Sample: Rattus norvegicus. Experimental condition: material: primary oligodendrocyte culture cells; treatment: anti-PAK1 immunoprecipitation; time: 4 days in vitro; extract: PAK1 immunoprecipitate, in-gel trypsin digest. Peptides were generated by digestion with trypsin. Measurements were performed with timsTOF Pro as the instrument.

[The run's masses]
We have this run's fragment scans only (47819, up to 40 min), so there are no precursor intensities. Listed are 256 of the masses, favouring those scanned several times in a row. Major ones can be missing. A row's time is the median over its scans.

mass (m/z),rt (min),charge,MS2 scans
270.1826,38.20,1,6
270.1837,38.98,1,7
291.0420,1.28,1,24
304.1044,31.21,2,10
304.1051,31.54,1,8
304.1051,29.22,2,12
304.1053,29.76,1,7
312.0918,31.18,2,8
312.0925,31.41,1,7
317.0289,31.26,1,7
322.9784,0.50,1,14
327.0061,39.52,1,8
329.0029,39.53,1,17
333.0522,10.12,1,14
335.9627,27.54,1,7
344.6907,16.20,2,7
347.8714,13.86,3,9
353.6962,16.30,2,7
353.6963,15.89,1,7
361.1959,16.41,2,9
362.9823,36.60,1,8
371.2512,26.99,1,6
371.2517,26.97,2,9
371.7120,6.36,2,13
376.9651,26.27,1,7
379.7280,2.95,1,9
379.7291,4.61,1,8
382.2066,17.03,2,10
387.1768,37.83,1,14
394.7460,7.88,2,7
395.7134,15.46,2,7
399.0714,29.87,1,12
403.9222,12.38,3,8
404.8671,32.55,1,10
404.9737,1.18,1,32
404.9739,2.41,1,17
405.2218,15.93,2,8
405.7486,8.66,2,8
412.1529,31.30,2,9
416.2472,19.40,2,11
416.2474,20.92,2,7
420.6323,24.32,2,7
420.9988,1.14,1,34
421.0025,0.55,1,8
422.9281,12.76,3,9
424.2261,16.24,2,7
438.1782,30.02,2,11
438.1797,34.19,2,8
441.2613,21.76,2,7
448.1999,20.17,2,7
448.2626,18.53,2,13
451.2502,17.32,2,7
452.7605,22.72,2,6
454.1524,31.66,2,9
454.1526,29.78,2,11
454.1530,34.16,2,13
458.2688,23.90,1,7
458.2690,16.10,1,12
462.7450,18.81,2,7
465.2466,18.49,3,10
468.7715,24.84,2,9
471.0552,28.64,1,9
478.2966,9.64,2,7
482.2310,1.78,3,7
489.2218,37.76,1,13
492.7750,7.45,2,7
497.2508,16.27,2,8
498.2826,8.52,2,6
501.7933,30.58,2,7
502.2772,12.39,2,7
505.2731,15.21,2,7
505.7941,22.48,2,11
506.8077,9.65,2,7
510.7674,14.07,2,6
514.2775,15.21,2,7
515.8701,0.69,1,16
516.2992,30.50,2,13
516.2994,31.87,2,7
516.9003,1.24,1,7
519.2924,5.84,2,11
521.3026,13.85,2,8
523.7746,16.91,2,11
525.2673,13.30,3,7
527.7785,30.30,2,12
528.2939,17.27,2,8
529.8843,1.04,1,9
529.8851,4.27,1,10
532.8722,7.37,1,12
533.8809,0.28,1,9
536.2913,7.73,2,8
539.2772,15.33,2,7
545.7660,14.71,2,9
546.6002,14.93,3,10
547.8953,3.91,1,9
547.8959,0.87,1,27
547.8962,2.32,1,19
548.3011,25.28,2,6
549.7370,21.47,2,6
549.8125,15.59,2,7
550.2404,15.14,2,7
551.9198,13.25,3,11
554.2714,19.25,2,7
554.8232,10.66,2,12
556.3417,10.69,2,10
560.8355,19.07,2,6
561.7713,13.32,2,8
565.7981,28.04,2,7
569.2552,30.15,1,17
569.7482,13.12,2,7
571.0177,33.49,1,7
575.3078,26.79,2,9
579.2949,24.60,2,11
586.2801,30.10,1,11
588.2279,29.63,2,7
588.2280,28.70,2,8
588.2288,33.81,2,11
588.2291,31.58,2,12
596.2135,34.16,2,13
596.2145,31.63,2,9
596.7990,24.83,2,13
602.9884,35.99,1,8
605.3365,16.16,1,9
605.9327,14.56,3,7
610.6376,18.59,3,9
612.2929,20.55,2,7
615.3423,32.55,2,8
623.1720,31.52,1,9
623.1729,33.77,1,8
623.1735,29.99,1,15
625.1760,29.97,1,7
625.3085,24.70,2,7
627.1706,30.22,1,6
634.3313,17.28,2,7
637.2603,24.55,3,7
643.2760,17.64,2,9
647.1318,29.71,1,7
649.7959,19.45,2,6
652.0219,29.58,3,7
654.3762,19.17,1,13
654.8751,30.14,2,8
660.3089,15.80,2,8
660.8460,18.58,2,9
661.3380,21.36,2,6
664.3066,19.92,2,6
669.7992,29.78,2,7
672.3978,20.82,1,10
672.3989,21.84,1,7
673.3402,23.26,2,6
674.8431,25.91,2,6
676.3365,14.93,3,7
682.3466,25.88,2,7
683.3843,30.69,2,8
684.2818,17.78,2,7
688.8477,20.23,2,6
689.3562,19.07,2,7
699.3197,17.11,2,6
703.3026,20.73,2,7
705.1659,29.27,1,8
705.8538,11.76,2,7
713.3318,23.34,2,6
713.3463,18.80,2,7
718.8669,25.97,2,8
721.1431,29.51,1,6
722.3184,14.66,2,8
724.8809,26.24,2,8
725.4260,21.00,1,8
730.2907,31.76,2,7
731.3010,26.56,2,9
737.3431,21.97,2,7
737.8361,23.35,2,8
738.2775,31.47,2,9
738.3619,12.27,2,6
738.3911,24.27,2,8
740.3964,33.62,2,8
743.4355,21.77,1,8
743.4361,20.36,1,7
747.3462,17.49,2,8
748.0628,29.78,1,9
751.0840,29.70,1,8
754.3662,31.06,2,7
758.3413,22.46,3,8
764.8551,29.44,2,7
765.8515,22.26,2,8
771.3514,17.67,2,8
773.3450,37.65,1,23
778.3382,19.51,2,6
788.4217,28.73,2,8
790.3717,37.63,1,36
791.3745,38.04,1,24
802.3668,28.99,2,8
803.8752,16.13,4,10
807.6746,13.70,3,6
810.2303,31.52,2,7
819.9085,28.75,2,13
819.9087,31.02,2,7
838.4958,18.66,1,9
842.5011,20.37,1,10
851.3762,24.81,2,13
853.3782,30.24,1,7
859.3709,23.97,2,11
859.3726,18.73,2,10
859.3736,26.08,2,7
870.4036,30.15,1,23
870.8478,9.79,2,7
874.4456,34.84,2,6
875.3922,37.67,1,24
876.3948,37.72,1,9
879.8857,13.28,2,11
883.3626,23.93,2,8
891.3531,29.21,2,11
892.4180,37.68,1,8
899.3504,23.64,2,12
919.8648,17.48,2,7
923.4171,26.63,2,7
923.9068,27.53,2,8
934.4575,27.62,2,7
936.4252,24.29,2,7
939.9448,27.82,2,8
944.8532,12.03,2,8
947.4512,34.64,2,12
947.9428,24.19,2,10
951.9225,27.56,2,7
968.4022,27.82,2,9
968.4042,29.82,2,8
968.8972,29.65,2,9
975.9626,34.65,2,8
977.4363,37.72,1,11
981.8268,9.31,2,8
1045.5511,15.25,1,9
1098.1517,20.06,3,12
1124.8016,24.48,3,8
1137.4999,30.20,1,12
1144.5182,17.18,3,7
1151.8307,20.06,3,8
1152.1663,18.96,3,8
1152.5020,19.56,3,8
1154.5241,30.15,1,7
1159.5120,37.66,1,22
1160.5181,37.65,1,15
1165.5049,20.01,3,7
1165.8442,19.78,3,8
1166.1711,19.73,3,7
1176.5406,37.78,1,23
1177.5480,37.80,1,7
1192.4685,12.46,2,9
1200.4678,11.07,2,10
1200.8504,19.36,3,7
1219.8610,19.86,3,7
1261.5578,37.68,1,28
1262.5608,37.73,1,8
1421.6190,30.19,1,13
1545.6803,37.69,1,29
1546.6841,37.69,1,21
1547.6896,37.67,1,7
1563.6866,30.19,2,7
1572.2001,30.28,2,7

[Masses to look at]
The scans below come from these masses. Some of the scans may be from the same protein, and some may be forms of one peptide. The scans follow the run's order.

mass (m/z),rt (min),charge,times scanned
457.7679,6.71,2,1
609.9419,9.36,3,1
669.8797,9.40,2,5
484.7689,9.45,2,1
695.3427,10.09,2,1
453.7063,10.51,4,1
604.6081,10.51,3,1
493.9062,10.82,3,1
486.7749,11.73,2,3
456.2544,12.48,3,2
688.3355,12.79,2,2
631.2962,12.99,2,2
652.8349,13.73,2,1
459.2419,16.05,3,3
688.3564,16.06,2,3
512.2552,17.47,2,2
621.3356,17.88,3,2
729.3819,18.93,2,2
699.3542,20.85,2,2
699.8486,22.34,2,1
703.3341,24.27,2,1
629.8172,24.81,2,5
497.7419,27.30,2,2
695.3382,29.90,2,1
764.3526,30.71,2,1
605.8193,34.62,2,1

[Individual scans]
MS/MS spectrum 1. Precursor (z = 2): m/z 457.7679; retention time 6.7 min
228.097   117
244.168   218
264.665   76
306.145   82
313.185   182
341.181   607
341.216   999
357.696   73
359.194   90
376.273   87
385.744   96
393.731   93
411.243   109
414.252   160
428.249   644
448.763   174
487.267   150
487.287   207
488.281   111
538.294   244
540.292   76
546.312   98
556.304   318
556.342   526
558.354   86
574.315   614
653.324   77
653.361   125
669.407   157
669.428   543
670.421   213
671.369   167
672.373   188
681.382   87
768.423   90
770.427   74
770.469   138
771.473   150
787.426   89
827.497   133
Peak identities: {"244.168": "y_2 +PK", "341.216": "y_3 +P", "428.249": "y_4 +S", "556.342": "y_5 +K", "669.428": "y_6 +L", "770.469": "y_7 +T", "385.744": "y_7^2", "827.497": "y_8 +G", "414.252": "y_8^2", "359.194": "b_4", "487.287": "b_5 +K", "574.315": "b_6 +S", "671.369": "b_7 +P", "768.423": "b_8 +P", "228.097": "b_3-H2O", "341.181": "b_4-H2O", "556.304": "b_6-H2O", "653.361": "b_7-H2O", "448.763": "precursor-H2O^2", "313.185": "int. KSP"}
Call: SGTLKSPPK (99%)

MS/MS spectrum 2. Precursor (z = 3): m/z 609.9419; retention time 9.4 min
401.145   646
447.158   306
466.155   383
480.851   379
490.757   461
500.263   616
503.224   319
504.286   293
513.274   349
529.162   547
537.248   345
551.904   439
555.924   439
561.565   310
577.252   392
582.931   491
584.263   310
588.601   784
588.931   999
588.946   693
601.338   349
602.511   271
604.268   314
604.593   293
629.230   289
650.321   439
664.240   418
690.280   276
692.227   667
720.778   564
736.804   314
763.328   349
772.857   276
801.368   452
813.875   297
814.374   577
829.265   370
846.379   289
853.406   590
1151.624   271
Peak identities: {"500.263": "y_8^2", "650.321": "y_10^2 +YH", "529.162": "b_4", "692.227": "b_5 +Y", "720.778": "b_11^2", "588.601": "precursor-CH4SO^3", "604.268": "precursor-NH3^3", "588.931": "precursor-CH4SO^3+i"}
Call: HM(+15.99)EDYHPDRQDIQK (90%)

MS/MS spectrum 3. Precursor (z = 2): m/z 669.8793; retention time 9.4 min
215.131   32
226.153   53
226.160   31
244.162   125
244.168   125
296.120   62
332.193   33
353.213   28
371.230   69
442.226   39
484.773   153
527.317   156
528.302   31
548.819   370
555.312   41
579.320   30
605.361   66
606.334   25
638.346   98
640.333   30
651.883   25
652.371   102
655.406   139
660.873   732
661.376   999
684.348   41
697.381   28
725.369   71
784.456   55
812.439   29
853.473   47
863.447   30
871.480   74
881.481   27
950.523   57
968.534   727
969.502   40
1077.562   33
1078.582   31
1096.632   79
Peak identities: {"244.168": "y_2 +PK", "527.317": "y_5 +PVS", "655.406": "y_6 +K", "784.456": "y_7 +E", "871.480": "y_8 +S", "968.534": "y_9 +P", "484.773": "y_9^2", "1096.632": "y_10 +K", "548.819": "y_10^2", "605.361": "y_11^2 +I", "371.230": "b_3 +EIK", "555.312": "b_5 +PS", "684.348": "b_6 +E", "812.439": "b_7 +K", "226.153": "y_2-H2O", "853.473": "y_8-H2O", "950.523": "y_9-H2O", "353.213": "b_3-H2O", "1078.582": "b_10-NH3", "660.873": "precursor-H2O^2", "661.376": "precursor-NH3^2", "442.226": "int. KPSE", "638.346": "int. PSEKPV"}
Call: EIKPSEKPVSPK (99%)

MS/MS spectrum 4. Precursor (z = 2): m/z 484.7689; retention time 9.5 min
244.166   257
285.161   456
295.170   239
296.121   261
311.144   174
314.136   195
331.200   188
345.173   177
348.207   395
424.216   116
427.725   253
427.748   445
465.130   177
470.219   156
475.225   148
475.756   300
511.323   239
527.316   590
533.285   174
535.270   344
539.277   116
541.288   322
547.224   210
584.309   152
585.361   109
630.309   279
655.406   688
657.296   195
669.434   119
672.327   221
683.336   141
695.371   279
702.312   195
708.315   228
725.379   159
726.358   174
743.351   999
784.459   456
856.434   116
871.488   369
Against scan 3, the neutral mass is about 370.22 Da lighter. The peaks in common include that scan's y_2, y_5, y_6, y_7 and y_8. Shifted by that mass: that scan's b_6 to 314.136 (b_3 here).
Peak identities: {"244.166": "y_2 +PK", "331.200": "y_3 +S", "527.316": "y_5 +PV", "655.406": "y_6 +K", "784.459": "y_7 +E", "871.488": "y_8 +S", "314.136": "b_3 +PSE", "539.277": "b_5 +KP", "725.379": "b_7 +VS", "296.121": "b_3-H2O", "424.216": "b_4-H2O"}
Call: PSEKPVSPK (99%)

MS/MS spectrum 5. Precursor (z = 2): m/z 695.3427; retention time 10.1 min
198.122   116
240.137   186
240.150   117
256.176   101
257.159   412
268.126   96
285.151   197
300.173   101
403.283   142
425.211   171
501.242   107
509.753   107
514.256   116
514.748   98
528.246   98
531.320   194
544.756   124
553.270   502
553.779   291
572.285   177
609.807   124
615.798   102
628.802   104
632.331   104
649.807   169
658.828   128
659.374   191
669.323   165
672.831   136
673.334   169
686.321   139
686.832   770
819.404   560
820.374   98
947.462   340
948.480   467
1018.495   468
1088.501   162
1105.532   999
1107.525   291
Peak identities: {"531.320": "y_4", "659.374": "y_5 +Q", "819.404": "y_6 +C(+57.02)", "947.462": "y_7 +Q", "1018.495": "y_8 +A", "509.753": "y_8^2", "1105.532": "y_9 +S", "553.270": "y_9^2", "609.807": "y_10^2 +L", "285.151": "b_2 +(+57.02)-NL", "501.242": "y_8-NH3^2", "1088.501": "y_9-NH3", "544.756": "y_9-NH3^2", "268.126": "b_2-NH3", "425.211": "b_4-H2O", "257.159": "a_2", "686.832": "precursor-NH3^2", "256.176": "int. VR"}
Call: (+57.02)-NLSAQC(+57.02)QEVRK (80%)

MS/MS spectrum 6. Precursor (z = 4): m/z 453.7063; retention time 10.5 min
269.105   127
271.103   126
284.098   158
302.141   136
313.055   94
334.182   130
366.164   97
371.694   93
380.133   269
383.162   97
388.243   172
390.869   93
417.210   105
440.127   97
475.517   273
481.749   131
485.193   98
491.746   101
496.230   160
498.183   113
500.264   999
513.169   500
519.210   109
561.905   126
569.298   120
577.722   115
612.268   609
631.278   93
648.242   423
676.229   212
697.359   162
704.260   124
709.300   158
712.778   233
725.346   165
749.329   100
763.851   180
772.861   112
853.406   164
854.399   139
Compared with scan 2, the neutral mass is about 16.01 Da lighter. The peaks in common include that scan's y_8^2. Shifted by that mass, divided by the ion's charge: scan 2's b_5 to 676.229, b_11^2 to 712.778.
Peak identities: {"388.243": "y_3 +IQK", "500.264": "y_8^2", "269.105": "b_2 +HM", "513.169": "b_4 +ED", "676.229": "b_5 +Y", "712.778": "b_11^2", "475.517": "b_11^3", "491.746": "y_8-NH3^2", "763.851": "y_12-NH3^2", "380.133": "b_3-H2O", "704.260": "b_11-NH3^2", "612.268": "int. PDRQD", "725.346": "int. PDRQDI"}
Call: HMEDYHPDRQDIQK (90%)

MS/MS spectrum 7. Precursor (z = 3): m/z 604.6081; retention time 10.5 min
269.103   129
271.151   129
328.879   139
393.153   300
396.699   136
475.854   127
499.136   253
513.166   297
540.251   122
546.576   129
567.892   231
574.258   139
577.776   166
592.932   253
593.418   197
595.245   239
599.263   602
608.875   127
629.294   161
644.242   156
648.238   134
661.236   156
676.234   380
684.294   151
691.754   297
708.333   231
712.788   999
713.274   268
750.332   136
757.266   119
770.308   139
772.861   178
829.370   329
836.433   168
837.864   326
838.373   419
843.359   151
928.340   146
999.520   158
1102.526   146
Same neutral mass as scan 6, in a different charge state and at about the same time. The peaks in common include that scan's b_2, b_4, b_5 and b_11^2.
Peak identities: {"999.520": "y_8", "837.864": "y_13^2", "269.103": "b_2 +HM", "513.166": "b_4 +ED", "676.234": "b_5 +Y", "712.788": "b_11^2", "829.370": "y_13-NH3^2", "648.238": "a_5", "838.373": "y_13^2+i"}
Call: HMEDYHPDRQDIQK (90%)

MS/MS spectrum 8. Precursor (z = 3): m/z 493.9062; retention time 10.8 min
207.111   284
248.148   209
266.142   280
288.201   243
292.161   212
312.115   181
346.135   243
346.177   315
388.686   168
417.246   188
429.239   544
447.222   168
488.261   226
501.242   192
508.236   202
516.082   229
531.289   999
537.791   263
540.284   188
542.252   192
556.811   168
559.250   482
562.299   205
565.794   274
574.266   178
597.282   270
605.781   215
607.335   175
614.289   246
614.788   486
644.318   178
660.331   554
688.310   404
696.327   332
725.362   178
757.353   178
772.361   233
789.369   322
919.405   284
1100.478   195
Peak identities: {"288.201": "y_2 +LR", "417.246": "y_3 +E", "531.289": "y_4 +N", "660.331": "y_5 +E", "789.369": "y_6 +E", "559.250": "y_9^2 +QAE", "562.299": "b_5", "346.177": "b_6^2 +E", "772.361": "y_6-NH3", "1100.478": "y_9-NH3", "614.788": "y_10-NH3^2", "696.327": "y_11-NH3^2", "207.111": "a_2"}
Call: AYKQAEEENELR (99%)

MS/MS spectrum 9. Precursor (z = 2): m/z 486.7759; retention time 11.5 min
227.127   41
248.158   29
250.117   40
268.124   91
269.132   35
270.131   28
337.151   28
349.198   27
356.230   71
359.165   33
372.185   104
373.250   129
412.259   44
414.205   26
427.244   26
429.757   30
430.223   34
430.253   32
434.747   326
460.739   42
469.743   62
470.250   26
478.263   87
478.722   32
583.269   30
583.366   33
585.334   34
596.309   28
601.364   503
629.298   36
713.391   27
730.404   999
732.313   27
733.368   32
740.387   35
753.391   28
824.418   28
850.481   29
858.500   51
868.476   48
Peak identities: {"373.250": "y_3 +VVR", "601.364": "y_5 +LD", "730.404": "y_6 +E", "858.500": "y_7 +K", "429.757": "y_7^2", "372.185": "b_3 +NKE", "356.230": "y_3-NH3", "583.269": "b_5-NH3", "478.263": "precursor-NH3^2"}
Call: NKELDVVR (90%)

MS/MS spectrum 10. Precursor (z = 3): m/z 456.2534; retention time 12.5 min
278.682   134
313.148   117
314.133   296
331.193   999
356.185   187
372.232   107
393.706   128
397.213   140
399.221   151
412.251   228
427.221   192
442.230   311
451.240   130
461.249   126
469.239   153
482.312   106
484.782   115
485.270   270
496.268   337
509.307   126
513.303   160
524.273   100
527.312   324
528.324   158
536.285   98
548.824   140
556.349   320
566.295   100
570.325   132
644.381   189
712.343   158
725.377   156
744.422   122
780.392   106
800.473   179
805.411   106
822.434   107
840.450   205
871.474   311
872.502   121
Relative to scan 3, the neutral mass is about 27.99 Da heavier. Recurring here: scan 3's y_5, y_8, y_9^2 and y_10^2. Shifted by that mass: scan 3's b_3 to 399.221, b_6 to 712.343, b_7 to 840.450.
Peak identities: {"331.193": "y_3 +SPK", "527.312": "y_5 +PV", "871.474": "y_8 +SEK", "484.782": "y_9^2 +P", "548.824": "y_10^2 +K", "399.221": "b_3 +(+27.99)-EIK", "496.268": "b_4 +P", "712.343": "b_6 +SE", "840.450": "b_7 +K", "469.239": "b_8^2 +P", "412.251": "y_4-H2O", "509.307": "y_5-H2O", "822.434": "b_7-H2O", "314.133": "int. PSE"}
Call: (+27.99)-EIKPSEKPVSPK (70%)

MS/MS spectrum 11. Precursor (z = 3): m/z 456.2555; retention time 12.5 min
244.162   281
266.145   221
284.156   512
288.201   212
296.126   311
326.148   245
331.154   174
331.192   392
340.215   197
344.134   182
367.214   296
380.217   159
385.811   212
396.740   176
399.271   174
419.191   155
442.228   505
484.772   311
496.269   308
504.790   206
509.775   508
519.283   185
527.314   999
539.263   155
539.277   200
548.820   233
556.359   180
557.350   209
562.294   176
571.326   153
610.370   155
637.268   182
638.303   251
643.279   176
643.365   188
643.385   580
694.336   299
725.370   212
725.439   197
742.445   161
Peak identities: {"244.162": "y_2 +PK", "331.192": "y_3 +S", "527.314": "y_5 +PV", "484.772": "y_9^2", "548.820": "y_10^2 +K", "496.269": "b_4", "562.294": "b_10^2", "694.336": "b_6-H2O", "509.775": "b_9-H2O^2", "266.145": "int. PVS-H2O", "284.156": "int. PVS", "539.277": "int. PSEKP"}
Call: (+27.99)-EIKPSEKPVSPK (30%); or EIKPSEK(+27.99)PVSPK (20%); or EIK(+27.99)PSEKPVSPK (15%)

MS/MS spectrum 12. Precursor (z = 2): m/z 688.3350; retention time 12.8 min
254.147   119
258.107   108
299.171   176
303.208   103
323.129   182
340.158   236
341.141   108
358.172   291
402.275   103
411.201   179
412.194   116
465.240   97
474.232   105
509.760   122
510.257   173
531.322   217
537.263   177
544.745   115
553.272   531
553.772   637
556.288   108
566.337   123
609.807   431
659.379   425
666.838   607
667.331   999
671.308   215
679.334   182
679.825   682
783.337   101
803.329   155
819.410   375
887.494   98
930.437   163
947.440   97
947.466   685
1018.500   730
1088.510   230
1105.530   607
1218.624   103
Peak identities: {"303.208": "y_2 +RK", "402.275": "y_3 +V", "531.322": "y_4 +E", "659.379": "y_5 +Q", "819.410": "y_6 +C(+57.02)", "947.466": "y_7 +Q", "474.232": "y_7^2", "1018.500": "y_8 +A", "509.760": "y_8^2", "1105.530": "y_9 +S", "553.272": "y_9^2", "1218.624": "y_10 +L", "609.807": "y_10^2", "358.172": "b_3 +(+43.01)-NLS", "930.437": "y_7-NH3", "465.240": "y_7-H2O^2", "1088.510": "y_9-NH3", "340.158": "b_3-H2O", "341.141": "b_3-NH3", "411.201": "b_4-H2O", "679.334": "precursor-H2O^2", "679.825": "precursor-NH3^2", "258.107": "int. QE", "553.772": "y_9^2+i"}
Call: (+43.01)-NLSAQC(+57.02)QEVRK (90%)

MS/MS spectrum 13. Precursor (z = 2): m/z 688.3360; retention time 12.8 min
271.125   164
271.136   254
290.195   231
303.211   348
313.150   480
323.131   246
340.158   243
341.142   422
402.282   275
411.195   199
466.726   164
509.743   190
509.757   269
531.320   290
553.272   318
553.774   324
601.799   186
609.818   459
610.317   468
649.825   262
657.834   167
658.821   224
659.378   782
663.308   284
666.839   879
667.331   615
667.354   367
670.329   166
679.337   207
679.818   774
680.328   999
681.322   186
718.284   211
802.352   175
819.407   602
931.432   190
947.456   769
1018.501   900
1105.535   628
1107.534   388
The same precursor as scan 12 and at about the same time. Shared peaks include scan 12's y_5, y_6, y_7, y_8, y_8^2, y_9, y_9^2 and y_10^2.
Peak identities: {"303.211": "y_2 +RK", "402.282": "y_3 +V", "531.320": "y_4 +E", "659.378": "y_5 +Q", "819.407": "y_6 +C(+57.02)", "947.456": "y_7 +Q", "1018.501": "y_8 +A", "509.757": "y_8^2", "1105.535": "y_9 +S", "553.272": "y_9^2", "609.818": "y_10^2 +L", "271.136": "b_2 +(+43.01)-NL", "340.158": "b_3-H2O", "341.142": "b_3-NH3", "411.195": "b_4-H2O", "679.337": "precursor-H2O^2", "679.818": "precursor-NH3^2", "553.774": "y_9^2+i", "610.317": "y_10^2+i"}
Call: (+43.01)-NLSAQC(+57.02)QEVRK (85%)

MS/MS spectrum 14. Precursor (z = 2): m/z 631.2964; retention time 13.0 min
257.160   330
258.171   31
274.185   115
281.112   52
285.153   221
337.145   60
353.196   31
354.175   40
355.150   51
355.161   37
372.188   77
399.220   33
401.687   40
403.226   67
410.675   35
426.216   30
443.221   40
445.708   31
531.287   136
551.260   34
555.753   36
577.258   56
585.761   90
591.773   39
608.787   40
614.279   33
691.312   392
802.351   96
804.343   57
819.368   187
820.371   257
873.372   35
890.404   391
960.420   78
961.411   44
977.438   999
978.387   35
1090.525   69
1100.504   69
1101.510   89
Peak identities: {"274.185": "y_2 +VR", "403.226": "y_3 +E", "531.287": "y_4 +Q", "691.312": "y_5 +C(+57.02)", "819.368": "y_6 +Q", "890.404": "y_7 +A", "445.708": "y_7^2", "977.438": "y_8 +S", "1090.525": "y_9 +L", "285.153": "b_2 +(+57.02)-NL", "372.188": "b_3 +S", "443.221": "b_4 +A", "802.351": "y_6-NH3", "873.372": "y_7-NH3", "960.420": "y_8-NH3", "354.175": "b_3-H2O", "355.161": "b_3-NH3", "257.160": "a_2"}
Call: (+57.02)-NLSAQC(+57.02)QEVR (85%)

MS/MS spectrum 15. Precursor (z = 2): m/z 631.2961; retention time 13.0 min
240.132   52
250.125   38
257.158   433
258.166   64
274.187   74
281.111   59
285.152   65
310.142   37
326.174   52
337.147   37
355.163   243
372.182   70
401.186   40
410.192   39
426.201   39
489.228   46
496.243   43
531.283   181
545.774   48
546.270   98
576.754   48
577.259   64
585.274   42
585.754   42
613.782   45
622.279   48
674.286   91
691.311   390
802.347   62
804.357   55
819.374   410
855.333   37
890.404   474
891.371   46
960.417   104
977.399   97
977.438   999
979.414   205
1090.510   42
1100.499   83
Same precursor as scan 14 and at about the same time. Shared peaks include scan 14's b_3, y_2, y_4, y_5, y_6, y_7, y_8 and y_9.
Peak identities: {"274.187": "y_2 +VR", "531.283": "y_4 +QE", "691.311": "y_5 +C(+57.02)", "819.374": "y_6 +Q", "410.192": "y_6^2", "890.404": "y_7 +A", "977.438": "y_8 +S", "489.228": "y_8^2", "1090.510": "y_9 +L", "545.774": "y_9^2", "285.152": "b_2 +(+57.02)-NL", "372.182": "b_3 +S", "674.286": "y_5-NH3", "802.347": "y_6-NH3", "401.186": "y_6-H2O^2", "960.417": "y_8-NH3", "355.163": "b_3-NH3", "426.201": "b_4-NH3", "257.158": "a_2", "622.279": "precursor-H2O^2"}
Call: (+57.02)-NLSAQC(+57.02)QEVR (85%)

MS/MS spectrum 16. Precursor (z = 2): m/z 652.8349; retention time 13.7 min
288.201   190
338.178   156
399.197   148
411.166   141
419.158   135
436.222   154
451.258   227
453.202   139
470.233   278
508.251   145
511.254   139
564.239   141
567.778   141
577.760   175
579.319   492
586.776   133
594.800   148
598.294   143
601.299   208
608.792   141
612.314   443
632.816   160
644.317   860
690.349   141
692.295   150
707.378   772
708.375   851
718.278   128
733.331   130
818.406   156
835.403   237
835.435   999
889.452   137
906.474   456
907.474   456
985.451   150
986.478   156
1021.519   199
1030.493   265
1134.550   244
Peak identities: {"288.201": "y_2 +LR", "451.258": "y_3 +Y", "579.319": "y_4 +Q", "707.378": "y_5 +Q", "835.435": "y_6 +Q", "906.474": "y_7 +A", "1134.550": "y_9 +NN", "567.778": "y_9^2", "399.197": "b_4", "470.233": "b_5 +A", "598.294": "b_6 +Q", "690.349": "y_5-NH3", "818.406": "y_6-NH3", "889.452": "y_7-NH3", "453.202": "b_5-NH3", "644.317": "precursor-NH3^2", "907.474": "y_7+i"}
Call: VANNAQQQYLR (99%)

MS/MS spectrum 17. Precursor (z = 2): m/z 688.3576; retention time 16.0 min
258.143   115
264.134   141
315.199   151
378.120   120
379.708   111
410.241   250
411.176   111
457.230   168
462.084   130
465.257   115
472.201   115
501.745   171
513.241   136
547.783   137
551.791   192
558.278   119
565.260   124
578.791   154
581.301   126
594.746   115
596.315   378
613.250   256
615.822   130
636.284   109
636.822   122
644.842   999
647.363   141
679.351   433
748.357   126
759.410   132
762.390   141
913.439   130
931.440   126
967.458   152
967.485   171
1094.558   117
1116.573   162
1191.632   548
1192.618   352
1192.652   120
Peak identities: {"647.363": "y_6", "762.390": "y_7 +D", "1094.558": "y_10 +KGF", "547.783": "y_10^2", "1191.632": "y_11 +P", "596.315": "y_11^2", "644.842": "y_12^2 +P", "410.241": "b_4", "931.440": "b_9", "501.745": "b_10^2 +A", "558.278": "b_11^2 +I", "264.134": "b_3-H2O", "913.439": "b_9-H2O", "679.351": "precursor-H2O^2"}
Call: SPPKGFDTTAINK (99%)

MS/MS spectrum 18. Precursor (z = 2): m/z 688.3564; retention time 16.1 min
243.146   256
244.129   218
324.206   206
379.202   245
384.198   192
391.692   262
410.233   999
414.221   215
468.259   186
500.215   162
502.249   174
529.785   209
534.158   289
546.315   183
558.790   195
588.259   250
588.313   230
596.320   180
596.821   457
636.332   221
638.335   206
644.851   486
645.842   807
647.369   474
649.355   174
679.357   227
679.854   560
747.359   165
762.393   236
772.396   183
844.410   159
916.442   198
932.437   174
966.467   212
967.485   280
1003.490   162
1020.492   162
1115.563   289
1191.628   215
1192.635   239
Same precursor as scan 17 and at about the same time. Shared peaks include scan 17's b_4, y_6, y_7, y_11, y_11^2 and y_12^2.
Peak identities: {"546.315": "y_5", "647.369": "y_6 +T", "762.393": "y_7 +D", "966.467": "y_9 +GF", "1191.628": "y_11 +PK", "596.320": "y_11^2", "644.851": "y_12^2 +P", "410.233": "b_4", "1115.563": "b_11", "244.129": "y_2-NH3", "636.332": "y_12-NH3^2", "679.357": "precursor-H2O^2", "679.854": "precursor-NH3^2", "1192.635": "y_11+i"}
Call: SPPKGFDTTAINK (99%)

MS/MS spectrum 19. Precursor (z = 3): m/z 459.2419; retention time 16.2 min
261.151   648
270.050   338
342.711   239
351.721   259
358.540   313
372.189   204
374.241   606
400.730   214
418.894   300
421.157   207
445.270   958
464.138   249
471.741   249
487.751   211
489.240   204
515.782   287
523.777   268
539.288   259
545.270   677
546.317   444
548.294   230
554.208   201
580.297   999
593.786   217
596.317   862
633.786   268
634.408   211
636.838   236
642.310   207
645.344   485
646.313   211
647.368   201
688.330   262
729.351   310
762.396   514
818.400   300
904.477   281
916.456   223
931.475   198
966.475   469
Same neutral mass as scan 17, at another charge and at about the same time. Shared peaks include scan 17's y_6, y_7 and y_11^2.
Peak identities: {"261.151": "y_2 +NK", "374.241": "y_3 +I", "445.270": "y_4 +A", "546.317": "y_5 +T", "647.368": "y_6 +T", "762.396": "y_7 +D", "966.475": "y_9 +GF", "596.317": "y_11^2 +PK", "729.351": "b_7", "539.288": "y_10-NH3^2", "545.270": "int. PKGFD", "646.313": "int. PKGFDT"}
Call: SPPKGFDTTAINK (99%)

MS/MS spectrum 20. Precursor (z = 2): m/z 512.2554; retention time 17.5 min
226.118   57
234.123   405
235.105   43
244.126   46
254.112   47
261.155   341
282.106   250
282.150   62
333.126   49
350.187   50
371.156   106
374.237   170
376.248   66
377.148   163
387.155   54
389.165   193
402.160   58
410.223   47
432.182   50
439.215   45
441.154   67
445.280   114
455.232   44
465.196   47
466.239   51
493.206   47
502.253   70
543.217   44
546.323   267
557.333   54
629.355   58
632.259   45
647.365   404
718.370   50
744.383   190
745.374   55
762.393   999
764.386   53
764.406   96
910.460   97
Relative to scan 18, this peptide measures about 352.20 Da lighter. Shared peaks include that scan's y_5, y_6 and y_7.
Peak identities: {"261.155": "y_2 +NK", "374.237": "y_3 +I", "445.280": "y_4 +A", "546.323": "y_5 +T", "647.365": "y_6 +T", "762.393": "y_7 +D", "455.232": "y_8^2 +F", "377.148": "b_3 +(+57.02)-GFD", "244.126": "y_2-NH3", "629.355": "y_6-H2O", "744.383": "y_7-H2O", "745.374": "y_7-NH3", "632.259": "b_6-H2O", "234.123": "a_2", "389.165": "int. DTTA", "465.196": "int. FDTT"}
Call: (+57.02)-GFDTTAINK (90%)

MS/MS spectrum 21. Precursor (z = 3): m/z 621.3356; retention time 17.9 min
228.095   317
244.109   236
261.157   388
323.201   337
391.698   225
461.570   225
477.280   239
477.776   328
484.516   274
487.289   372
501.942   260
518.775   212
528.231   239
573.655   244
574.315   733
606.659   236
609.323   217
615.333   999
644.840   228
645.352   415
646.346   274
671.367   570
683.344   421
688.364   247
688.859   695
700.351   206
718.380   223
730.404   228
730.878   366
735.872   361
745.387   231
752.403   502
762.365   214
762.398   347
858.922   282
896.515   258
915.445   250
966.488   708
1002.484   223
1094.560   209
Compared with scan 19, the neutral mass is about 486.28 Da heavier. Shared peaks include scan 19's y_2, y_7 and y_9.
Peak identities: {"261.157": "y_2 +NK", "762.398": "y_7", "966.488": "y_9 +GF", "644.840": "y_12^2 +PPK", "688.364": "y_13^2 +S", "752.403": "y_14^2 +K", "487.289": "b_5", "574.315": "b_6 +S", "671.367": "b_7 +P", "896.515": "b_9 +PK", "477.280": "b_10^2 +G", "745.387": "y_7-NH3", "228.095": "b_3-H2O", "700.351": "b_14-H2O^2", "735.872": "b_15-H2O^2", "615.333": "precursor-H2O^3"}
Call: SGTLKSPPKGFDTTAINK (90%)

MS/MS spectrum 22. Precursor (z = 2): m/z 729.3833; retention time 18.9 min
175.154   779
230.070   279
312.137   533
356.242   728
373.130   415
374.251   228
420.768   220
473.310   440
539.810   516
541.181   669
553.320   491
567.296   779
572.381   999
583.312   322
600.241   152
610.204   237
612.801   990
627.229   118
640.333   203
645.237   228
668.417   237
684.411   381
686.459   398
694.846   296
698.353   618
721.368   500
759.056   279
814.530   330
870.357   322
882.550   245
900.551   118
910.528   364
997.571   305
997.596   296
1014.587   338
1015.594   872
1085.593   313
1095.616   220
Peak identities: {"374.251": "y_3 +RAK", "473.310": "y_4 +V", "572.381": "y_5 +V", "900.551": "y_8 +SQL", "1014.587": "y_9 +N", "373.130": "b_3 +(+42.01)-TDN", "645.237": "b_6 +ANS", "882.550": "y_8-H2O", "997.571": "y_9-NH3", "541.181": "b_5-NH3", "627.229": "b_6-H2O"}
Call: (+42.01)-TDNANSQLVVRAK (99%)

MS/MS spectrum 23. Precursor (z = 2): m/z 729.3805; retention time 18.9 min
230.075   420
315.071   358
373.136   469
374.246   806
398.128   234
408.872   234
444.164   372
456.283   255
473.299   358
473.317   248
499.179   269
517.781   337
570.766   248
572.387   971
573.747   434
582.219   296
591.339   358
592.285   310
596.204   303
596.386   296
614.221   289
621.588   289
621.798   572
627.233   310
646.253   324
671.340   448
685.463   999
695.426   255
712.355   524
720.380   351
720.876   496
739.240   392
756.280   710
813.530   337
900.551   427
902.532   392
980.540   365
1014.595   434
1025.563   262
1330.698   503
The same precursor as scan 22 and at about the same time. Shared peaks include scan 22's b_3, y_3, y_4, y_5, y_8 and y_9.
Peak identities: {"374.246": "y_3 +RAK", "473.317": "y_4 +V", "572.387": "y_5 +V", "685.463": "y_6 +L", "813.530": "y_7 +Q", "900.551": "y_8 +S", "1014.595": "y_9 +N", "373.136": "b_3 +(+42.01)-TDN", "444.164": "b_4 +A", "456.283": "y_4-NH3", "591.339": "y_11-H2O^2", "627.233": "b_6-H2O", "756.280": "b_7-NH3", "720.380": "precursor-H2O^2", "720.876": "precursor-NH3^2", "230.075": "int. DN"}
Call: (+42.01)-TDNANSQLVVRAK (99%)

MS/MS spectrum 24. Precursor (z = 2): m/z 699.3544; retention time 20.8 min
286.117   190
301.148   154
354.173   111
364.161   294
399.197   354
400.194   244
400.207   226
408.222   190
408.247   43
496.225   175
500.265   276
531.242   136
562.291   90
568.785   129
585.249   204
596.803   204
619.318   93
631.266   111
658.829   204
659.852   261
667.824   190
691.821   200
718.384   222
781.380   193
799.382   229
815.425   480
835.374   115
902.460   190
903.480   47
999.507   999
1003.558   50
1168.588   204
Peak identities: {"562.291": "y_5", "619.318": "y_6 +G", "718.384": "y_7 +V", "815.425": "y_8 +P", "408.222": "y_8^2", "902.460": "y_9 +S", "999.507": "y_10 +P", "500.265": "y_10^2", "286.117": "b_3 +GNN", "399.197": "b_4 +L", "301.148": "int. NSV"}
Call: GNNLPSPVGNSVSR (99%)

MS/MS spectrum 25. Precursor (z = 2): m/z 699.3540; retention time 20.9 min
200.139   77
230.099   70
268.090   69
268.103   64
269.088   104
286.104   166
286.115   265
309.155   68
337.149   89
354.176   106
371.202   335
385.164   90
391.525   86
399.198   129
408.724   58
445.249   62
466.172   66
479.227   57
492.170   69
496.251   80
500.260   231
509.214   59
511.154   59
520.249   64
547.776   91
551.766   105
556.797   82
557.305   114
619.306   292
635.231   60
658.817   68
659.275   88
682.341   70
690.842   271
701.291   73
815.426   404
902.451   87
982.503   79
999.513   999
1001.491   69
The same precursor as scan 24 and at about the same time. Shared peaks include that scan's b_3, b_4, y_6, y_8, y_9, y_10 and y_10^2.
Peak identities: {"619.306": "y_6", "815.426": "y_8 +PV", "902.451": "y_9 +S", "999.513": "y_10 +P", "500.260": "y_10^2", "556.797": "y_11^2 +L", "286.115": "b_3 +GNN", "399.198": "b_4 +L", "496.251": "b_5 +P", "982.503": "y_10-NH3", "268.103": "b_3-H2O", "269.088": "b_3-NH3", "479.227": "b_5-NH3", "371.202": "a_4", "690.842": "precursor-NH3^2"}
Call: GNNLPSPVGNSVSR (90%)

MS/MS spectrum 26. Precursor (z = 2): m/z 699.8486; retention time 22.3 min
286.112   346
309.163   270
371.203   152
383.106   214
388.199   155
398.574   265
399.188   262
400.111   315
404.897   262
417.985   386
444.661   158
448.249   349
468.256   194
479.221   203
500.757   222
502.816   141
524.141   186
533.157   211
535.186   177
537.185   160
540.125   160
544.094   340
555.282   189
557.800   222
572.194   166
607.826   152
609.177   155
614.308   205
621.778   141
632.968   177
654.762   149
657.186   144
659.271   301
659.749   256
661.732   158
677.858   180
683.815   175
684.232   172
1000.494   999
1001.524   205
Peak identities: {"448.249": "y_4", "1000.494": "y_10", "500.757": "y_10^2", "614.308": "y_12^2 +NL", "286.112": "b_3 +GNN", "399.188": "b_4 +L", "479.221": "b_5-NH3", "371.203": "a_4"}
Call: GNNLPSPVGN(+0.98)SVSR (45%)

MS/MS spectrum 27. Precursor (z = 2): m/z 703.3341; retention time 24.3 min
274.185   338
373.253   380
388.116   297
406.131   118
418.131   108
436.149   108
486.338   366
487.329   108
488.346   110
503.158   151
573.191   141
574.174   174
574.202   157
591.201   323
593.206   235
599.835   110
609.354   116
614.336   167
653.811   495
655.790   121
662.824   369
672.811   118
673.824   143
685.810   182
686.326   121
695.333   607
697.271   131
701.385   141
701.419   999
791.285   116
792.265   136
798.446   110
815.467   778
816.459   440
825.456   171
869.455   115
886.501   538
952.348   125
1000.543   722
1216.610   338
Peak identities: {"274.185": "y_2 +VR", "373.253": "y_3 +V", "486.338": "y_4 +L", "701.419": "y_6 +SQ", "815.467": "y_7 +N", "886.501": "y_8 +A", "1000.543": "y_9 +N", "1216.610": "y_11 +TD", "406.131": "b_3 +(+42.01)-M(+15.99)TD", "591.201": "b_5 +NA", "792.265": "b_7 +NS", "798.446": "y_7-NH3", "388.116": "b_3-H2O", "573.191": "b_5-H2O", "574.174": "b_5-NH3"}
Call: (+42.01)-M(+15.99)TDNANSQLVVR (99%)

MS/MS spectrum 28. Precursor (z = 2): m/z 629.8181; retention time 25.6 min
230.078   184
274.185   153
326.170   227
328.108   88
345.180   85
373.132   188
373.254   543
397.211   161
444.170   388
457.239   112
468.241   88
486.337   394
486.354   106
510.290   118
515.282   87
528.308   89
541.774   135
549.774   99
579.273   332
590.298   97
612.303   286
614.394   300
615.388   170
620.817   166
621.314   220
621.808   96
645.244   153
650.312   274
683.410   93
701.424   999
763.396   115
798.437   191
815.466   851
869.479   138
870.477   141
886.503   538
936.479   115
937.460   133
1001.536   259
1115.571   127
Against scan 23, this peptide measures about 199.12 Da lighter. Recurring here: that scan's b_3 and b_4. Moved by the same mass: scan 23's y_4 to 274.185 (y_2 here), y_5 to 373.254 (y_3 here), y_6 to 486.337 (y_4 here), y_7 to 614.394 (y_5 here), y_8 to 701.424 (y_6 here).
Peak identities: {"274.185": "y_2 +VR", "373.254": "y_3 +V", "486.337": "y_4 +L", "614.394": "y_5 +Q", "701.424": "y_6 +S", "815.466": "y_7 +N", "886.503": "y_8 +A", "1115.571": "y_10 +DN", "373.132": "b_3 +(+42.01)-TDN", "444.170": "b_4 +A", "645.244": "b_6 +NS", "683.410": "y_6-H2O", "798.437": "y_7-NH3", "869.479": "y_8-NH3", "549.774": "y_10-NH3^2", "620.817": "precursor-H2O^2", "621.314": "precursor-H2O^2+i", "870.477": "y_8-NH3+i"}
Call: (+42.01)-TDNANSQLVVR (99%)

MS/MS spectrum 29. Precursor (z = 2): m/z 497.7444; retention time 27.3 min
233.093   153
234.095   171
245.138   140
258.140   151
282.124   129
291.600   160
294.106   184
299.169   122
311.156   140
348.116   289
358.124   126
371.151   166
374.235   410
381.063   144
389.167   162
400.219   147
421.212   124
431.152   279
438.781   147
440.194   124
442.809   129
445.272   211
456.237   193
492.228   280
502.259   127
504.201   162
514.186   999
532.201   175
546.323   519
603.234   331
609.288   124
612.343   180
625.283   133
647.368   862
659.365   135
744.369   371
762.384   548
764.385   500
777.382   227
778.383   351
Compared with scan 20, this peptide measures about 29.02 Da lighter. Shared peaks include that scan's y_3, y_4, y_5, y_6 and y_7.
Peak identities: {"374.235": "y_3 +INK", "445.272": "y_4 +A", "546.323": "y_5 +T", "647.368": "y_6 +T", "762.384": "y_7 +D", "233.093": "b_2 +(+27.99)-GF", "348.116": "b_3 +D", "744.369": "y_7-H2O", "431.152": "b_4-H2O", "532.201": "b_5-H2O", "603.234": "b_6-H2O", "299.169": "int. AIN"}
Call: (+27.99)-GFDTTAINK (85%)

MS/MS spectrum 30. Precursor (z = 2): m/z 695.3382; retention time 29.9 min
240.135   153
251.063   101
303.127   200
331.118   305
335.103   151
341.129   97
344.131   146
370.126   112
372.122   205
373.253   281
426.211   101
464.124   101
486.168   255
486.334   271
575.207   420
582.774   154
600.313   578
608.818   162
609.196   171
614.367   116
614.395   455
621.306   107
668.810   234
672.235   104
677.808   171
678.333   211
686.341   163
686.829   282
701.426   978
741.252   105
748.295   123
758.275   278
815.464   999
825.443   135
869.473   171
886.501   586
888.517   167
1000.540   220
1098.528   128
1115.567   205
Against scan 27, this peptide measures about 15.99 Da lighter. Recurring here: that scan's y_3, y_4, y_6, y_7, y_8 and y_9. Shifted by that mass: that scan's b_5 to 575.207.
Peak identities: {"373.253": "y_3 +VVR", "486.334": "y_4 +L", "614.395": "y_5 +Q", "701.426": "y_6 +S", "815.464": "y_7 +N", "886.501": "y_8 +A", "1000.540": "y_9 +N", "1115.567": "y_10 +D", "608.818": "y_11^2 +T", "575.207": "b_5", "869.473": "y_8-NH3", "1098.528": "y_10-NH3", "372.122": "b_3-H2O", "758.275": "b_7-H2O", "686.829": "precursor-NH3^2"}
Call: (+42.01)-MTDNANSQLVVR (99%)

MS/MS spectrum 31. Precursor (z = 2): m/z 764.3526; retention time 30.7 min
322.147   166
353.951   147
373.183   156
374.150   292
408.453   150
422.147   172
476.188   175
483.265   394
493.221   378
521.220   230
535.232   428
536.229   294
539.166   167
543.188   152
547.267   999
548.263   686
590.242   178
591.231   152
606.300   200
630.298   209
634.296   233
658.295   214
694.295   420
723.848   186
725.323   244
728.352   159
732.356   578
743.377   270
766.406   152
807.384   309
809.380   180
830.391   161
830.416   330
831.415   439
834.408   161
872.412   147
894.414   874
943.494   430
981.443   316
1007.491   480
Peak identities: {"322.147": "y_2 +M(+15.99)R", "547.267": "y_4 +PQ", "694.295": "y_5 +M(+15.99)", "807.384": "y_6 +L", "894.414": "y_7 +S", "1007.491": "y_8 +L", "374.150": "b_4", "521.220": "b_5 +F", "634.296": "b_6 +L", "834.408": "b_8 +SL", "981.443": "b_9 +M(+15.99)", "483.265": "y_4-CH4SO", "630.298": "y_5-CH4SO", "743.377": "y_6-CH4SO", "830.416": "y_7-CH4SO", "943.494": "y_8-CH4SO", "493.221": "a_5", "606.300": "a_6", "732.356": "precursor-CH4SO^2", "422.147": "int. GGC(+57.02)F"}
Call: VGGC(+57.02)FLSLM(+15.99)PQM(+15.99)R (99%)

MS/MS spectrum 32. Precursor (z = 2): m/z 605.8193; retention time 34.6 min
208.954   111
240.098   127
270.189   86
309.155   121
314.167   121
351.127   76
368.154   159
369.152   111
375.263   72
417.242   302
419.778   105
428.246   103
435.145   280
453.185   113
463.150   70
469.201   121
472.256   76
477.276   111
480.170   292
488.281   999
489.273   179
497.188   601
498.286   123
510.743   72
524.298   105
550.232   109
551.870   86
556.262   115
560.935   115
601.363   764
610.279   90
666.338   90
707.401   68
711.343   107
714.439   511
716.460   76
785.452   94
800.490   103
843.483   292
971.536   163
Peak identities: {"417.242": "y_3 +ELR", "488.281": "y_4 +A", "601.363": "y_5 +I", "714.439": "y_6 +L", "843.483": "y_7 +E", "971.536": "y_8 +Q", "240.098": "b_2 +(-17.03)-QQ", "368.154": "b_3 +Q", "497.188": "b_4 +E", "610.279": "b_5 +L", "270.189": "y_2-H2O", "477.276": "y_8-H2O^2", "351.127": "b_3-NH3", "480.170": "b_4-NH3", "469.201": "a_4", "314.167": "int. IAE"}
Call: (-17.03)-QQQELIAELR (99%)

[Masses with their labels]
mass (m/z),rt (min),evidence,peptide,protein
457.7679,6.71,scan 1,SGTLKSPPK,Arhgef7
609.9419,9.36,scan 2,HM(+15.99)EDYHPDRQDIQK,Arhgef7
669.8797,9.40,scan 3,EIKPSEKPVSPK,Arhgef7
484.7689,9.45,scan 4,PSEKPVSPK,Arhgef7
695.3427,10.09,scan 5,(+57.02)-NLSAQC(+57.02)QEVRK (uncertain),"Arhgef7, if the peptide is right"
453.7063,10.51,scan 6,HMEDYHPDRQDIQK,Arhgef7
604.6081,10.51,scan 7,HMEDYHPDRQDIQK,Arhgef7
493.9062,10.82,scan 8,AYKQAEEENELR,Fmnl2
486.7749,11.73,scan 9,NKELDVVR,Fmnl2
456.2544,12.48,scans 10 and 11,(+27.99)-EIKPSEKPVSPK (uncertain),"Arhgef7, if the peptide is right"
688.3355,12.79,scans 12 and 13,(+43.01)-NLSAQC(+57.02)QEVRK,Arhgef7
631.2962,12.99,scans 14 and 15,(+57.02)-NLSAQC(+57.02)QEVR,Arhgef7
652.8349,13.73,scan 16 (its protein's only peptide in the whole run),VANNAQQQYLR,Ddx54 (rests on one peptide)
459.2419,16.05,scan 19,SPPKGFDTTAINK,Arhgef7
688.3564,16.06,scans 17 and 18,SPPKGFDTTAINK,Arhgef7
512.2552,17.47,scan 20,(+57.02)-GFDTTAINK,Arhgef7
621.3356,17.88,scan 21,SGTLKSPPKGFDTTAINK,Arhgef7
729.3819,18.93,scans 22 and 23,(+42.01)-TDNANSQLVVRAK,Arhgef7
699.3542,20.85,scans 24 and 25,GNNLPSPVGNSVSR,Fmnl2
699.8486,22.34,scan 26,GNNLPSPVGN(+0.98)SVSR (only a guess),"Fmnl2, if the peptide is right"
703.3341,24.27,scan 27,(+42.01)-M(+15.99)TDNANSQLVVR,Arhgef7
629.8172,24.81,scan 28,(+42.01)-TDNANSQLVVR,Arhgef7
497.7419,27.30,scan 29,(+27.99)-GFDTTAINK,Arhgef7
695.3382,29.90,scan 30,(+42.01)-MTDNANSQLVVR,Arhgef7
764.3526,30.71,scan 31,VGGC(+57.02)FLSLM(+15.99)PQM(+15.99)R,Arhgef7
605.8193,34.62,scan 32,(-17.03)-QQQELIAELR,Fmnl2

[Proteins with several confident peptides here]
- Scans 1, 2, 3, 4, 6, 7, 12, 13, 14, 15, 17, 18, 19, 20, 21, 22, 23, 27, 28, 29, 30 and 31: 13 peptides of Rho guanine nucleotide exchange factor 7 (Arhgef7, O55043). These scans cover residues 1-14, 62-91, 168-180, 245-258 and 265-275 of its 646 residues. Scans 5, 10 and 11 may belong here too.
- Scans 8, 9, 24, 25 and 32: 4 peptides of Formin-like 2 (Fmnl2, A0ABK0LBX3). These scans cover residues 178-191, 431-438, 986-997 and 1030-1039 of its 1098 residues. Scan 26 may belong here too.